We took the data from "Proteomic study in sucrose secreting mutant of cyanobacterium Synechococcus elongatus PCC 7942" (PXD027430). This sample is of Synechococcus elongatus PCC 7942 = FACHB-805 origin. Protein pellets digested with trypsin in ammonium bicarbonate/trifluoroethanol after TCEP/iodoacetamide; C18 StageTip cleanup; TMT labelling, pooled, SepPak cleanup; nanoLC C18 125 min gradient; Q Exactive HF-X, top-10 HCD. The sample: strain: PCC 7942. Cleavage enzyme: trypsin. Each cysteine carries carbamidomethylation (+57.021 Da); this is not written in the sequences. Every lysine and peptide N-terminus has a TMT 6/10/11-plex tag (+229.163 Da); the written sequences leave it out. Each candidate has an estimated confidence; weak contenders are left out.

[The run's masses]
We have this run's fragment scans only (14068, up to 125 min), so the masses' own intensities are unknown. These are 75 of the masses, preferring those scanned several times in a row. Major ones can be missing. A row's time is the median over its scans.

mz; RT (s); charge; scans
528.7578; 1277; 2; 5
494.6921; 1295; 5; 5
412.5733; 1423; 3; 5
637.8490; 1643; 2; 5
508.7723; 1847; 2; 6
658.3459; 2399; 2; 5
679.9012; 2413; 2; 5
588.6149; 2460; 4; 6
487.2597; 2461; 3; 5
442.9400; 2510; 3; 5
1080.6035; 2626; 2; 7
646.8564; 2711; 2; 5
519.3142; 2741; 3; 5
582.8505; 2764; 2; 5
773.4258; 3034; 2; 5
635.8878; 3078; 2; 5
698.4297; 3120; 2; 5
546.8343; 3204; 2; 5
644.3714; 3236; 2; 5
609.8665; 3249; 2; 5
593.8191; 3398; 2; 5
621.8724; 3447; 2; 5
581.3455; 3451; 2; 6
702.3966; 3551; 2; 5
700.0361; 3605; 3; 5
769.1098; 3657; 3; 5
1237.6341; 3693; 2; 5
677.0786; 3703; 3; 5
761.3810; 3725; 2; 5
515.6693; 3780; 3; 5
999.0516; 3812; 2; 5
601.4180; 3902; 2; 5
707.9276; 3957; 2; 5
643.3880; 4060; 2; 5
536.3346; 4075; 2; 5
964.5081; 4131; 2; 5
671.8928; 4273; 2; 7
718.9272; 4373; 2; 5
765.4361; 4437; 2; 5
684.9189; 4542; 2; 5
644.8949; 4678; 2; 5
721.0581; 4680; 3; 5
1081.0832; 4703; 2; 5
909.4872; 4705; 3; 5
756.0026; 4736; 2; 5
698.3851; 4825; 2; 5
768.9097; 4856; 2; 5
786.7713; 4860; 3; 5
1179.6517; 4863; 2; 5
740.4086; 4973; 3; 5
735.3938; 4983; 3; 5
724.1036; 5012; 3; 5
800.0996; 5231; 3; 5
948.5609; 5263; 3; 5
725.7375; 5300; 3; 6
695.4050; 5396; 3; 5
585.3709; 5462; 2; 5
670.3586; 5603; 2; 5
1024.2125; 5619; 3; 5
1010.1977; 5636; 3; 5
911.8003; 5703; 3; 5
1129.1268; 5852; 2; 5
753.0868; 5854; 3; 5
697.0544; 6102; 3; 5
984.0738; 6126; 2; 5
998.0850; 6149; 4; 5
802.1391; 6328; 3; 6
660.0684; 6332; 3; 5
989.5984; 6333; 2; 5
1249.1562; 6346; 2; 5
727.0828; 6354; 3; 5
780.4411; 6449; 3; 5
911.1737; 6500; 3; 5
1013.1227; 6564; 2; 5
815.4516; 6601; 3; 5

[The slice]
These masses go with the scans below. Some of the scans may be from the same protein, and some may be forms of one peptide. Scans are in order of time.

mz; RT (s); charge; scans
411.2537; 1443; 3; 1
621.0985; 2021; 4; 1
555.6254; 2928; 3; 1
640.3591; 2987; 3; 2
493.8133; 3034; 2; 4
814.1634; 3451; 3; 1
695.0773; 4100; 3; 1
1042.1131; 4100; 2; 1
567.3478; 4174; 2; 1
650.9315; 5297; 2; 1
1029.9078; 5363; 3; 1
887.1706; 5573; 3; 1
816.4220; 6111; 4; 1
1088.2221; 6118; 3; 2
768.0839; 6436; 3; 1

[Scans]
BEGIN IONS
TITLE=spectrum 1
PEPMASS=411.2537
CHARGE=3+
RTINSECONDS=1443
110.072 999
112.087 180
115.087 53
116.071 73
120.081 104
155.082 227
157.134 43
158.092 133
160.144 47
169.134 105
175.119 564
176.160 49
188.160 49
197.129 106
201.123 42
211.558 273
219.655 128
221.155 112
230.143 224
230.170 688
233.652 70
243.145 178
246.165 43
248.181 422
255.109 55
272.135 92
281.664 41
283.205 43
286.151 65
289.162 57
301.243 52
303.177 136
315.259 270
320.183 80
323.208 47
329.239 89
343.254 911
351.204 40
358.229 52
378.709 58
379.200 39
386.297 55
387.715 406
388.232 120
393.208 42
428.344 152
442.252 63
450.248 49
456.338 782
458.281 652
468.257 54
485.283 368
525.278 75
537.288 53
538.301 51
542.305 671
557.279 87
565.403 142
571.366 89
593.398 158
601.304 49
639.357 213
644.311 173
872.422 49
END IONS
Best match: LLHPGPVNR (confidence 0.99)
Ions assigned:
mz,ion
175.119,y(1)
289.162,y(2)
388.232,y(3)
485.283,y(4)
243.145,y(4)^2+
542.305,y(5)
639.357,y(6)
320.183,y(6)^2+
343.254,b(1)
456.338,b(2)
593.398,b(3)
158.092,y(1)-NH3
272.135,y(2)-NH3
468.257,y(4)-NH3
525.278,y(5)-NH3
315.259,a(1)
428.344,a(2)
565.403,a(3)
155.082,PG internal
169.134,PV-CO internal
197.129,PV internal
351.204,PGPV internal
110.072,H immonium
112.087,R-NH3 immonium
230.170,intact tag

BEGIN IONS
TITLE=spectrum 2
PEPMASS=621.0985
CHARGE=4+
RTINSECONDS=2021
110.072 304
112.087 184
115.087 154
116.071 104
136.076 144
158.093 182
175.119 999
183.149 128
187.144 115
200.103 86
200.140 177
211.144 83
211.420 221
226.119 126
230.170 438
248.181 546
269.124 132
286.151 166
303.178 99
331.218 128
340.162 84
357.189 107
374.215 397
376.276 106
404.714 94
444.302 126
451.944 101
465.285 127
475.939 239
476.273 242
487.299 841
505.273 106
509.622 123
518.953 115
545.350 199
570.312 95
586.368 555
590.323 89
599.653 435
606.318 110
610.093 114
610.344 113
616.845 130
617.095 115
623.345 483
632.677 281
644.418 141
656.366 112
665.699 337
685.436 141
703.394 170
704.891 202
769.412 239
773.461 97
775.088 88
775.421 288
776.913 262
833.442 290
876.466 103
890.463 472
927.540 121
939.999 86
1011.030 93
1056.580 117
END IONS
Best match: TITVERPQRDEAGNVVLAQR (confidence 0.99)
Ions assigned:
mz,ion
175.119,y(1)
303.178,y(2)
374.215,y(3)
487.299,y(4)
586.368,y(5)
685.436,y(6)
927.540,y(9)
1056.580,y(10)
776.913,y(14)^2+
570.312,y(15)^3+
331.218,b(1)
444.302,b(2)
545.350,b(3)
644.418,b(4)
773.461,b(5)
465.285,b(6)^2+
475.939,b(10)^3+
518.953,b(11)^3+
599.653,b(14)^3+
632.677,b(15)^3+
665.699,b(16)^3+
703.394,b(17)^3+
158.093,y(1)-NH3
286.151,y(2)-NH3
357.189,y(3)-NH3
1011.030,y(18)-NH3^2+
704.891,b(10)-NH3^2+
769.412,b(11)-NH3^2+
833.442,b(13)-NH3^2+
890.463,b(14)-NH3^2+
939.999,b(15)-NH3^2+
616.845,p-NH3^4+
200.103,AQ internal
226.119,PQ internal
112.087,R-NH3 immonium
230.170,intact tag
476.273,b(10)^3+ isotope
617.095,p-NH3^4+ isotope

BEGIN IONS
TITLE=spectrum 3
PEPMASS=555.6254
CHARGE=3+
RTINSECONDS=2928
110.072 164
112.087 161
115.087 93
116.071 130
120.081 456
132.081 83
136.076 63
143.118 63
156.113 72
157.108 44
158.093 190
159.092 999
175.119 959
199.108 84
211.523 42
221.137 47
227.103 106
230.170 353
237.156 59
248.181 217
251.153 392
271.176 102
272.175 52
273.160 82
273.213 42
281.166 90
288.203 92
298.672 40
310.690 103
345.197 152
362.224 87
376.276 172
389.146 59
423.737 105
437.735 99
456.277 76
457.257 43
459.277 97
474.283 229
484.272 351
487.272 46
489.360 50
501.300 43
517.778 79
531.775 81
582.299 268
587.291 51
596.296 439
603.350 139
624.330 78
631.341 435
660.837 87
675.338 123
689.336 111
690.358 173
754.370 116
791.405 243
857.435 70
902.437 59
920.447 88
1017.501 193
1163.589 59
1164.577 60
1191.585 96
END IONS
Best match: DRFPETSEWLR (confidence 0.99)
Ions assigned:
mz,ion
175.119,y(1)
288.203,y(2)
474.283,y(3)
690.358,y(5)
791.405,y(6)
920.447,y(7)
1017.501,y(8)
1164.577,y(9)
660.837,y(10)^2+
345.197,b(1)
501.300,b(2)
251.153,b(2)^2+
437.735,b(5)^2+
531.775,b(7)^2+
1191.585,b(8)
596.296,b(8)^2+
689.336,b(9)^2+
157.108,y(1)-H2O
158.093,y(1)-NH3
271.176,y(2)-NH3
457.257,y(3)-NH3
902.437,y(7)-H2O
484.272,b(2)-NH3
631.341,b(3)-NH3
857.435,b(5)-NH3
587.291,b(8)-H2O^2+
1163.589,a(8)
199.108,PE-CO internal
227.103,PE internal
112.087,R-NH3 immonium
120.081,F immonium
159.092,W immonium
230.170,intact tag

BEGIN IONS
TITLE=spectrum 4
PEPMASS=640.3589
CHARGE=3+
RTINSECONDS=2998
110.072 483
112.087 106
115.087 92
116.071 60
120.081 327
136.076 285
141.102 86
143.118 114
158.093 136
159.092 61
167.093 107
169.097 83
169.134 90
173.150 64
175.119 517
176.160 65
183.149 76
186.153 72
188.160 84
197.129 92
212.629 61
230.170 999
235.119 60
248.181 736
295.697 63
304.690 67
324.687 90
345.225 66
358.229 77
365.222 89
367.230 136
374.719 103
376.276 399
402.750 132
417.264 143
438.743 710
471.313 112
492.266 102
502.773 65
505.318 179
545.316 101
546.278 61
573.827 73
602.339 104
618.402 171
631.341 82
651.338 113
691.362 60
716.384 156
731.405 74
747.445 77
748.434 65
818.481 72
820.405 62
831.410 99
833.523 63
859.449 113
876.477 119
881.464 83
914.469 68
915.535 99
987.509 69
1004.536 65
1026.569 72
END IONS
Best match: FDRIDQPAELEK (confidence 0.99)
Ions assigned:
mz,ion
376.276,y(1)
505.318,y(2)
618.402,y(3)
747.445,y(4)
818.481,y(5)
915.535,y(6)
492.266,b(2)
324.687,b(3)^2+
876.477,b(5)
438.743,b(5)^2+
1004.536,b(6)
502.773,b(6)^2+
651.338,b(9)^2+
365.222,y(4)-H2O^2+
1026.569,y(7)-NH3
631.341,b(3)-NH3
859.449,b(5)-NH3
987.509,b(6)-NH3
112.087,R-NH3 immonium
120.081,F immonium
230.170,intact tag

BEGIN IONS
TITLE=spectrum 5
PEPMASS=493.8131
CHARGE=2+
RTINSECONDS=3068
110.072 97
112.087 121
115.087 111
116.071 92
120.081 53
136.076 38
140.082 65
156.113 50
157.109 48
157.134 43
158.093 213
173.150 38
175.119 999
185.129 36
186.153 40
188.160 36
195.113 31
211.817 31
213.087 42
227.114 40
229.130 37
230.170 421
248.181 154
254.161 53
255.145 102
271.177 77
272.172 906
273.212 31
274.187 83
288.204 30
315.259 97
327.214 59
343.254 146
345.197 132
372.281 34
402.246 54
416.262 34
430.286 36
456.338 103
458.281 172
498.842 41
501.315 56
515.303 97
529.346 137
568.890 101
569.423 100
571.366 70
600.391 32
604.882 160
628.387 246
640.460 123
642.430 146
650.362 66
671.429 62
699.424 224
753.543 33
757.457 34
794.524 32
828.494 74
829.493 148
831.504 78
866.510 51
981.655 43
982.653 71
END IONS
Best match: DLIGALR (confidence 0.99)
Ions assigned:
mz,ion
175.119,y(1)
288.204,y(2)
416.262,y(4)
529.346,y(5)
642.430,y(6)
345.197,b(1)
458.281,b(2)
571.366,b(3)
628.387,b(4)
699.424,b(5)
157.109,y(1)-H2O
158.093,y(1)-NH3
271.177,y(2)-NH3
430.286,a(2)
600.391,a(4)
671.429,a(5)
112.087,R-NH3 immonium
230.170,intact tag

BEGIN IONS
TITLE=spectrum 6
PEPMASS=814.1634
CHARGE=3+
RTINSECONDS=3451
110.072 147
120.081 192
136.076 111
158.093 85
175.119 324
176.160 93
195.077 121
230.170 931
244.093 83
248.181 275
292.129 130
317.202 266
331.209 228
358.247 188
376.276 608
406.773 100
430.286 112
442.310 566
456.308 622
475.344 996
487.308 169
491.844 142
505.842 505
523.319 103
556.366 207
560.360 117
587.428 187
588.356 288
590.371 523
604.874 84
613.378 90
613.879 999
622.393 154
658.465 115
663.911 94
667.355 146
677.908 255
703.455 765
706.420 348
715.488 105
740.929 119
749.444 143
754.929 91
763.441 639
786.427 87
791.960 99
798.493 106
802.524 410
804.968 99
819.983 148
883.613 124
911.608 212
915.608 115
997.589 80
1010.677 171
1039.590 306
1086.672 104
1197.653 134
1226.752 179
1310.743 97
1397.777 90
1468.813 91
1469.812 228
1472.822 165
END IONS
Best match: KAGPVVTDQGNLVLDVK (confidence 0.99)
Ions assigned:
mz,ion
376.276,y(1)
475.344,y(2)
590.371,y(3)
703.455,y(4)
802.524,y(5)
915.608,y(6)
1086.672,y(8)
587.428,b(1)
658.465,b(2)
715.488,b(3)
358.247,b(3)^2+
406.773,b(4)^2+
911.608,b(5)
456.308,b(5)^2+
1010.677,b(6)
505.842,b(6)^2+
556.366,b(7)^2+
1226.752,b(8)
613.879,b(8)^2+
677.908,b(9)^2+
706.420,b(10)^2+
763.441,b(11)^2+
819.983,b(12)^2+
604.874,b(8)-H2O^2+
754.929,b(11)-NH3^2+
883.613,a(5)
244.093,DQ internal
230.170,intact tag

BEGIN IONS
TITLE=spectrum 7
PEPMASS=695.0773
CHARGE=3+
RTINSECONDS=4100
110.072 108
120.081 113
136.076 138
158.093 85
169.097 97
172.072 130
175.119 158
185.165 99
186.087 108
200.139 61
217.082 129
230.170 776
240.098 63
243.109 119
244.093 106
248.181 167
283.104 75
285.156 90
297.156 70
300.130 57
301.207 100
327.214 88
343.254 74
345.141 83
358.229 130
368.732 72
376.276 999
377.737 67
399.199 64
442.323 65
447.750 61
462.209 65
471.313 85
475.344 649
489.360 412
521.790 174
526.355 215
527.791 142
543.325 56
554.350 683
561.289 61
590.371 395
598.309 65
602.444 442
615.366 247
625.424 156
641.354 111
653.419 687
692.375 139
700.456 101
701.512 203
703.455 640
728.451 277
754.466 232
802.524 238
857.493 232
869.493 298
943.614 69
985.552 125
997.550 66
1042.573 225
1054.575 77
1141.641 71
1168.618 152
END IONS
Against scan 6, this peptide measures about 357.26 Da lighter. Shared peaks include scan 6's y(1), y(2), y(3), y(4) and y(5). Shifted by that mass: that scan's b(2) to 301.207 (b(1) here), b(3) to 358.229 (b(2) here), b(5) to 554.350 (b(4) here), b(6) to 653.419 (b(5) here), b(8) to 869.493 (b(7) here).
Best match: AGPVVTDQGNLVLDVK (confidence 0.99)
Ions assigned:
mz,ion
376.276,y(1)
475.344,y(2)
590.371,y(3)
703.455,y(4)
802.524,y(5)
301.207,b(1)
358.229,b(2)
554.350,b(4)
653.419,b(5)
754.466,b(6)
869.493,b(7)
997.550,b(8)
1054.575,b(9)
1168.618,b(10)
526.355,a(4)
625.424,a(5)
158.093,QG-CO internal
172.072,GN internal
186.087,QG internal
217.082,TD internal
244.093,DQ internal
285.156,GNL internal
300.130,QGN internal
345.141,TDQ internal
230.170,intact tag
Apparently also in the isolation window: LQSGIEQGVGNAVLIK (3+, m/z 695.42): b(2) 471.313, y(2) 489.360, y(3) 602.444, b(4) 615.366, y(4) 701.512, b(5) 728.451, b(6) 857.493, y(7) 943.614, b(7) 985.552, b(8) 1042.573, b(9) 1141.641

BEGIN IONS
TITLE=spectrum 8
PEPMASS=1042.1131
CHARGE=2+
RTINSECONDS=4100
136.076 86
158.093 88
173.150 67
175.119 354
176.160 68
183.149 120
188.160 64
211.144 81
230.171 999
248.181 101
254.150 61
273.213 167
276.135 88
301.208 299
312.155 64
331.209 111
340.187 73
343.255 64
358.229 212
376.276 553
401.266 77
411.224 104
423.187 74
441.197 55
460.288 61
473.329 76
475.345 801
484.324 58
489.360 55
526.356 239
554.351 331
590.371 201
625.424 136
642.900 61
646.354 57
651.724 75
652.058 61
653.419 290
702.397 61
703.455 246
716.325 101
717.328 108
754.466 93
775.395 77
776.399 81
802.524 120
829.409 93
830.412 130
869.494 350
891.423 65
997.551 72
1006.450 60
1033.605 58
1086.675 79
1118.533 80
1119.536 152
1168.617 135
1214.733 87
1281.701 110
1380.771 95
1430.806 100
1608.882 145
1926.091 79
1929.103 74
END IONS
The same neutral mass as scan 7, at another charge and at about the same time. Shared peaks include scan 7's b(7), b(8), b(10), y(1), y(2), y(3), y(4) and y(5).
Best match: AGPVVTDQGNLVLDVK (confidence 0.99)
Ions assigned:
mz,ion
376.276,y(1)
475.345,y(2)
590.371,y(3)
703.455,y(4)
802.524,y(5)
1086.675,y(8)
1214.733,y(9)
1430.806,y(11)
301.208,b(1)
358.229,b(2)
554.351,b(4)
653.419,b(5)
754.466,b(6)
869.494,b(7)
997.551,b(8)
1168.617,b(10)
1281.701,b(11)
1380.771,b(12)
1608.882,b(14)
273.213,a(1)
526.356,a(4)
625.424,a(5)
1033.605,p-NH3^2+
254.150,GPV internal
230.171,intact tag

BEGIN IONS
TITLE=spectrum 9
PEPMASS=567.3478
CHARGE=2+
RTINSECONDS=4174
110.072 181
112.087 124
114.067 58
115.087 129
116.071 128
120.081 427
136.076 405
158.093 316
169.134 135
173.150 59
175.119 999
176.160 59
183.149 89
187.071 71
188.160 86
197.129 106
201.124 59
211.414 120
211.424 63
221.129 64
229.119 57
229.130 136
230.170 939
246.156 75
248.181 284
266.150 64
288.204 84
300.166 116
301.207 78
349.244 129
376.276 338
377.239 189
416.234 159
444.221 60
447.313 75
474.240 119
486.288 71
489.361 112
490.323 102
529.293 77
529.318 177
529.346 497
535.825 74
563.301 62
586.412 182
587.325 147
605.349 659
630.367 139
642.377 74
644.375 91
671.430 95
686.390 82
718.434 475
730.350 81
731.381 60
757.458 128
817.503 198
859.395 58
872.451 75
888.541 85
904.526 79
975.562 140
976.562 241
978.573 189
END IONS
Best match: FLDLVAAR (confidence 0.99)
Ions assigned:
mz,ion
175.119,y(1)
246.156,y(2)
529.346,y(5)
644.375,y(6)
757.458,y(7)
377.239,b(1)
490.323,b(2)
605.349,b(3)
718.434,b(4)
817.503,b(5)
888.541,b(6)
158.093,y(1)-NH3
229.130,y(2)-NH3
300.166,y(3)-NH3
349.244,a(1)
201.124,LD-CO internal
229.119,LD internal
112.087,R-NH3 immonium
120.081,F immonium
230.170,intact tag
Apparently also in the isolation window: EDLVGEELPLK (3+, m/z 567.33): y(1) 376.276, b(2) 474.240, y(2) 489.361, y(3) 586.412, b(3) 587.325, b(4) 686.390, b(6) 872.451

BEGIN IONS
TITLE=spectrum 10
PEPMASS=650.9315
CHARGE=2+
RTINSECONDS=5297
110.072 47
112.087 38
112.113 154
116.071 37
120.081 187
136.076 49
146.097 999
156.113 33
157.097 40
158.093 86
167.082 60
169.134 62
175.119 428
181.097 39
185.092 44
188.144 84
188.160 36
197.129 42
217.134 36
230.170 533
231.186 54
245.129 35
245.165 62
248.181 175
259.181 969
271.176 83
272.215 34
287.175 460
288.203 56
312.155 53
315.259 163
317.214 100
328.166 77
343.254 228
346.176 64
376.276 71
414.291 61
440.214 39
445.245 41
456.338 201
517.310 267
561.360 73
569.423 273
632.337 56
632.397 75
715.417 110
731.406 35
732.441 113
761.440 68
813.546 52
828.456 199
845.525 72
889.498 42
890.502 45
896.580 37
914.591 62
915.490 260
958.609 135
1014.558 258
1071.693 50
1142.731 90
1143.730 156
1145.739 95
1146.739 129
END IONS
Best match: IILPFTVLR (confidence 0.99)
Ions assigned:
mz,ion
175.119,y(1)
288.203,y(2)
732.441,y(6)
845.525,y(7)
958.609,y(8)
343.254,b(1)
456.338,b(2)
569.423,b(3)
813.546,b(5)
914.591,b(6)
158.093,y(1)-NH3
271.176,y(2)-NH3
715.417,y(6)-NH3
896.580,b(6)-H2O
315.259,a(1)
328.166,PFT-H2O internal
346.176,PFT internal
445.245,PFTV internal
112.087,R-NH3 immonium
120.081,F immonium
230.170,intact tag

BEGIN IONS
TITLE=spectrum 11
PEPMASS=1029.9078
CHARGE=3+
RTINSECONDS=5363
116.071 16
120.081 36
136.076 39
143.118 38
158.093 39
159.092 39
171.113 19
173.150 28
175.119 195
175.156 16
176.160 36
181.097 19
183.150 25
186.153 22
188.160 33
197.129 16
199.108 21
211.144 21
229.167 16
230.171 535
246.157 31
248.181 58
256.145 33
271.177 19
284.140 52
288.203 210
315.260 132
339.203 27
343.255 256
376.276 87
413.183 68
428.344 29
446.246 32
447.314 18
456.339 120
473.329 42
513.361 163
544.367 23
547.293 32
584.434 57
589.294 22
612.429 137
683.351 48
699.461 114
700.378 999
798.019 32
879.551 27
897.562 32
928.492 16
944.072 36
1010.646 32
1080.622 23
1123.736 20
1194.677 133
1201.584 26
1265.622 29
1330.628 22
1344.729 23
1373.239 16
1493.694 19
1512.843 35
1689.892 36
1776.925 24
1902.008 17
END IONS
Best match: LLGVSPTLINKYESGEIDPWEIR (confidence 0.99)
Ions assigned:
mz,ion
175.119,y(1)
288.203,y(2)
700.378,y(5)
928.492,y(7)
1201.584,y(10)
1330.628,y(11)
1493.694,y(12)
1373.239,y(22)^2+
343.255,b(1)
456.339,b(2)
513.361,b(3)
612.429,b(4)
699.461,b(5)
897.562,b(7)
1010.646,b(8)
1123.736,b(9)
798.019,b(11)^2+
879.551,b(12)^2+
944.072,b(13)^2+
1080.622,b(16)^2+
1194.677,b(18)^2+
158.093,y(1)-NH3
271.177,y(2)-NH3
683.351,y(5)-NH3
315.260,a(1)
428.344,a(2)
584.434,a(4)
143.118,LG-CO internal
171.113,LG internal
181.097,PT-H2O internal
199.108,PT internal
256.145,PW-CO internal
284.140,PW internal
413.183,PWE internal
136.076,Y immonium
159.092,W immonium
230.171,intact tag

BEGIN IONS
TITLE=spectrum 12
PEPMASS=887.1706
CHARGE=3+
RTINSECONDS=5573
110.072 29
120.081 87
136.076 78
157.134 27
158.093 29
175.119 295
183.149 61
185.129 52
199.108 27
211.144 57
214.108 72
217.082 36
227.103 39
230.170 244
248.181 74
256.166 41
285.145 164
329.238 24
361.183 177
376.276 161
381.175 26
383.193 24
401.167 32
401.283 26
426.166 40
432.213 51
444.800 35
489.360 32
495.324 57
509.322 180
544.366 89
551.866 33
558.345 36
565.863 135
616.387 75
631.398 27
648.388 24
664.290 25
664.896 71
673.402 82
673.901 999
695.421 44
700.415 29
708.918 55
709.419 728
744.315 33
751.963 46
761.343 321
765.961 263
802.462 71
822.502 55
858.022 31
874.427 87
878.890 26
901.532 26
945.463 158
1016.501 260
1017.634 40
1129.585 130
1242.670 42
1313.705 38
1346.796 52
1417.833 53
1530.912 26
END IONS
Best match: KTLSELTDALIAALPSTDADR (confidence 0.99)
Ions assigned:
mz,ion
175.119,y(1)
361.183,y(3)
664.290,y(6)
761.343,y(7)
381.175,y(7)^2+
874.427,y(8)
945.463,y(9)
1016.501,y(10)
1129.585,y(11)
1242.670,y(12)
1313.705,y(13)
401.283,b(3)^2+
444.800,b(4)^2+
1017.634,b(5)
509.322,b(5)^2+
565.863,b(6)^2+
616.387,b(7)^2+
1346.796,b(8)
673.901,b(8)^2+
1417.833,b(9)
709.419,b(9)^2+
1530.912,b(10)
765.961,b(10)^2+
822.502,b(11)^2+
858.022,b(12)^2+
158.093,y(1)-NH3
744.315,y(7)-NH3
664.896,b(8)-H2O^2+
700.415,b(9)-H2O^2+
157.134,AL-CO internal
183.149,LP-CO internal
185.129,AL internal
211.144,LP internal
217.082,SE internal
256.166,IAA internal
401.167,PSTD internal
230.170,intact tag

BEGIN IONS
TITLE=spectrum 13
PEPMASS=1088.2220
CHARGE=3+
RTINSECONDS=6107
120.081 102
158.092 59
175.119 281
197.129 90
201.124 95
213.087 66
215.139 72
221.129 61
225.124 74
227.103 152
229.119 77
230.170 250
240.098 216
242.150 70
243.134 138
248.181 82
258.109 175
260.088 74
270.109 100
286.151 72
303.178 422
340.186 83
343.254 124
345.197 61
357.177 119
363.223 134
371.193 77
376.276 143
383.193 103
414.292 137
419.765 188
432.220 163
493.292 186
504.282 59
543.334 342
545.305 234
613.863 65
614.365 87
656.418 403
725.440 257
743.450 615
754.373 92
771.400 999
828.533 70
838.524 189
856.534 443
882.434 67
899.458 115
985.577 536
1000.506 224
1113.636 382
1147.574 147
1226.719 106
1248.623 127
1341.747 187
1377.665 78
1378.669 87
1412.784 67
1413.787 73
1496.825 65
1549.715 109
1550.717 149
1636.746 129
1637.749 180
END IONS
Best match: LAELSLEQLDATLSGDETFTQPELEQR (confidence 0.99)
Ions assigned:
mz,ion
175.119,y(1)
303.178,y(2)
432.220,y(3)
545.305,y(4)
771.400,y(6)
899.458,y(7)
1000.506,y(8)
1147.574,y(9)
1248.623,y(10)
1377.665,y(11)
1549.715,y(13)
1636.746,y(14)
343.254,b(1)
414.292,b(2)
543.334,b(3)
656.418,b(4)
743.450,b(5)
856.534,b(6)
985.577,b(7)
1113.636,b(8)
1226.719,b(9)
1341.747,b(10)
1412.784,b(11)
158.092,y(1)-NH3
286.151,y(2)-NH3
754.373,y(6)-NH3
882.434,y(7)-NH3
725.440,b(5)-H2O
838.524,b(6)-H2O
197.129,TL-H2O internal
201.124,LS internal
215.139,TL internal
225.124,EL-H2O internal
227.103,PE internal
229.119,LD internal
240.098,EQ-H2O internal
242.150,QL internal
243.134,EL internal
258.109,EQ internal
260.088,SGD internal
340.186,PEL internal
357.177,QLD internal
371.193,LEQ internal
120.081,F immonium
230.170,intact tag
1378.669,y(11) isotope
1413.787,b(11) isotope
1550.717,y(13) isotope
1637.749,y(14) isotope

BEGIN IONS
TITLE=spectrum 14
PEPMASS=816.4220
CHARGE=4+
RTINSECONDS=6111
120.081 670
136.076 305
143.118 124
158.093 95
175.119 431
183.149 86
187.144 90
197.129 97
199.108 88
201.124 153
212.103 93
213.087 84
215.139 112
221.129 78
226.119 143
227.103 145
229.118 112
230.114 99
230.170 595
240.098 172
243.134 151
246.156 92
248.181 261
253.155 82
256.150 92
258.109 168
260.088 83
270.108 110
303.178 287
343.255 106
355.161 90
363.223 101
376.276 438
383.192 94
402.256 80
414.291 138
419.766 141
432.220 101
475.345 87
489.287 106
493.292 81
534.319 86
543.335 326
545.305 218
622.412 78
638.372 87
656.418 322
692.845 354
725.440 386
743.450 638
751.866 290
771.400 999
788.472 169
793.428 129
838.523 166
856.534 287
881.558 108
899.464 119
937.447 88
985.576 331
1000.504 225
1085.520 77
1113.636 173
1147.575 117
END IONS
Same neutral mass as scan 13, at another charge and at about the same time. Shared peaks include that scan's y(1), y(2), y(3), y(4), y(6), y(7), y(8) and y(9).
Best match: LAELSLEQLDATLSGDETFTQPELEQR (confidence 0.99)
Ions assigned:
mz,ion
175.119,y(1)
303.178,y(2)
432.220,y(3)
545.305,y(4)
771.400,y(6)
899.464,y(7)
1000.504,y(8)
1147.575,y(9)
343.255,b(1)
414.291,b(2)
543.335,b(3)
656.418,b(4)
743.450,b(5)
856.534,b(6)
985.576,b(7)
1113.636,b(8)
158.093,y(1)-NH3
725.440,b(5)-H2O
838.523,b(6)-H2O
187.144,TL-CO internal
197.129,TL-H2O internal
199.108,PE-CO internal
201.124,LS internal
212.103,TQ-H2O internal
215.139,TL internal
226.119,QP internal
227.103,PE internal
229.118,LD internal
230.114,TQ internal
240.098,EQ-H2O internal
243.134,EL internal
258.109,EQ internal
260.088,SGD internal
355.161,QPE internal
120.081,F immonium
230.170,intact tag

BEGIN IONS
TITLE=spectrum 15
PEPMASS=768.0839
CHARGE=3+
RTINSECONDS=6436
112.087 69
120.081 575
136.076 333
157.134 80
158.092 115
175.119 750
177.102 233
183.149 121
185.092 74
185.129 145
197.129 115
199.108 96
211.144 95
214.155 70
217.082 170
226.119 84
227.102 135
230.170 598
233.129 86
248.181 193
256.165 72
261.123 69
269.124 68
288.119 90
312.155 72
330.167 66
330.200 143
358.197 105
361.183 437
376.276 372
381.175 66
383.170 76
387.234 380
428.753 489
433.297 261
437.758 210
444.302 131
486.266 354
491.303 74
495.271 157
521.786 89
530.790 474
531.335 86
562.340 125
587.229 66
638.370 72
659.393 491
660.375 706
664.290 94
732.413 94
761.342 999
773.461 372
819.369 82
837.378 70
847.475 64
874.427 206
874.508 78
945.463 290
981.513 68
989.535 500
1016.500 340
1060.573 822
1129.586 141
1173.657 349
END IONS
Against scan 12, this peptide measures about 357.26 Da lighter. Recurring here: scan 12's y(3), y(6), y(7), y(7)^2+, y(8), y(9), y(10) and y(11). Shifted by that mass: scan 12's b(5) to 660.375 (b(4) here), b(8) to 989.535 (b(7) here), b(9) to 1060.573 (b(8) here), b(10) to 1173.657 (b(9) here).
Best match: TLSELTDALIAALPSTDADR (confidence 0.99)
Ions assigned:
mz,ion
175.119,y(1)
361.183,y(3)
664.290,y(6)
761.342,y(7)
381.175,y(7)^2+
874.427,y(8)
945.463,y(9)
1016.500,y(10)
1129.586,y(11)
444.302,b(2)
531.335,b(3)
660.375,b(4)
773.461,b(5)
874.508,b(6)
989.535,b(7)
1060.573,b(8)
1173.657,b(9)
158.092,y(1)-NH3
157.134,AL-CO internal
183.149,LP-CO internal
185.092,PS internal
185.129,AL internal
211.144,LP internal
217.082,SE internal
256.165,IAA internal
288.119,TDA internal
312.155,LSE-H2O internal
330.167,LSE internal
587.229,PSTDAD internal
112.087,R-NH3 immonium
230.170,intact tag

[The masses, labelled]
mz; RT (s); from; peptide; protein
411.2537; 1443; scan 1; LLHPGPVNR; pyrB
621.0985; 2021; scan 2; TITVERPQRDEAGNVVLAQR; site-specific DNA-methyltransferase (adenine-specific) (Q31PC9)
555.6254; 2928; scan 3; DRFPETSEWLR; DUF1350 domain-containing protein (Q31PG7)
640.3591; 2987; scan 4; FDRIDQPAELEK; rpiA
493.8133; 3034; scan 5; DLIGALR; DUF1350 domain-containing protein (Q31PG7)
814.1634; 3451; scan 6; KAGPVVTDQGNLVLDVK; rpiA
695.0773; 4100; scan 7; AGPVVTDQGNLVLDVK; rpiA
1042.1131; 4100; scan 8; AGPVVTDQGNLVLDVK; rpiA
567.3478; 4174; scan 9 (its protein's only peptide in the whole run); FLDLVAAR; Serine aminopeptidase S33 domain-containing protein (Q31LC3) (rests on one peptide)
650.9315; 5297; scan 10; IILPFTVLR; site-specific DNA-methyltransferase (adenine-specific) (Q31PC9)
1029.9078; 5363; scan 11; LLGVSPTLINKYESGEIDPWEIR; Transcriptional regulator, XRE family (Q31LX0)
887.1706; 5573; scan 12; KTLSELTDALIAALPSTDADR; Transcriptional regulator, XRE family (Q31LX0)
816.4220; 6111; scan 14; LAELSLEQLDATLSGDETFTQPELEQR; Transcriptional regulator, XRE family (Q31LX0)
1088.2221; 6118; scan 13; LAELSLEQLDATLSGDETFTQPELEQR; Transcriptional regulator, XRE family (Q31LX0)
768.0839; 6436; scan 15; TLSELTDALIAALPSTDADR; Transcriptional regulator, XRE family (Q31LX0)

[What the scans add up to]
- Scans 2 and 10: 2 peptides of site-specific DNA-methyltransferase (adenine-specific) (Synpcc7942_1060, Q31PC9). These scans cover residues 124-132 and 565-584 of its 675 residues.
- Scans 3 and 5: 2 peptides of DUF1350 domain-containing protein (Synpcc7942_1022, Q31PG7). These scans cover residues 186-203 of its 262 residues.
- Scans 4, 6, 7 and 8: 3 peptides of Ribose-5-phosphate isomerase A (rpiA, Q5N3J1). These scans cover residues 168-196 of its 232 residues.
- Scans 11, 12, 13, 14 and 15: 4 peptides of Transcriptional regulator, XRE family (Synpcc7942_1919, Q31LX0). These scans cover residues 54-76, 86-112 and 167-187 of its 253 residues.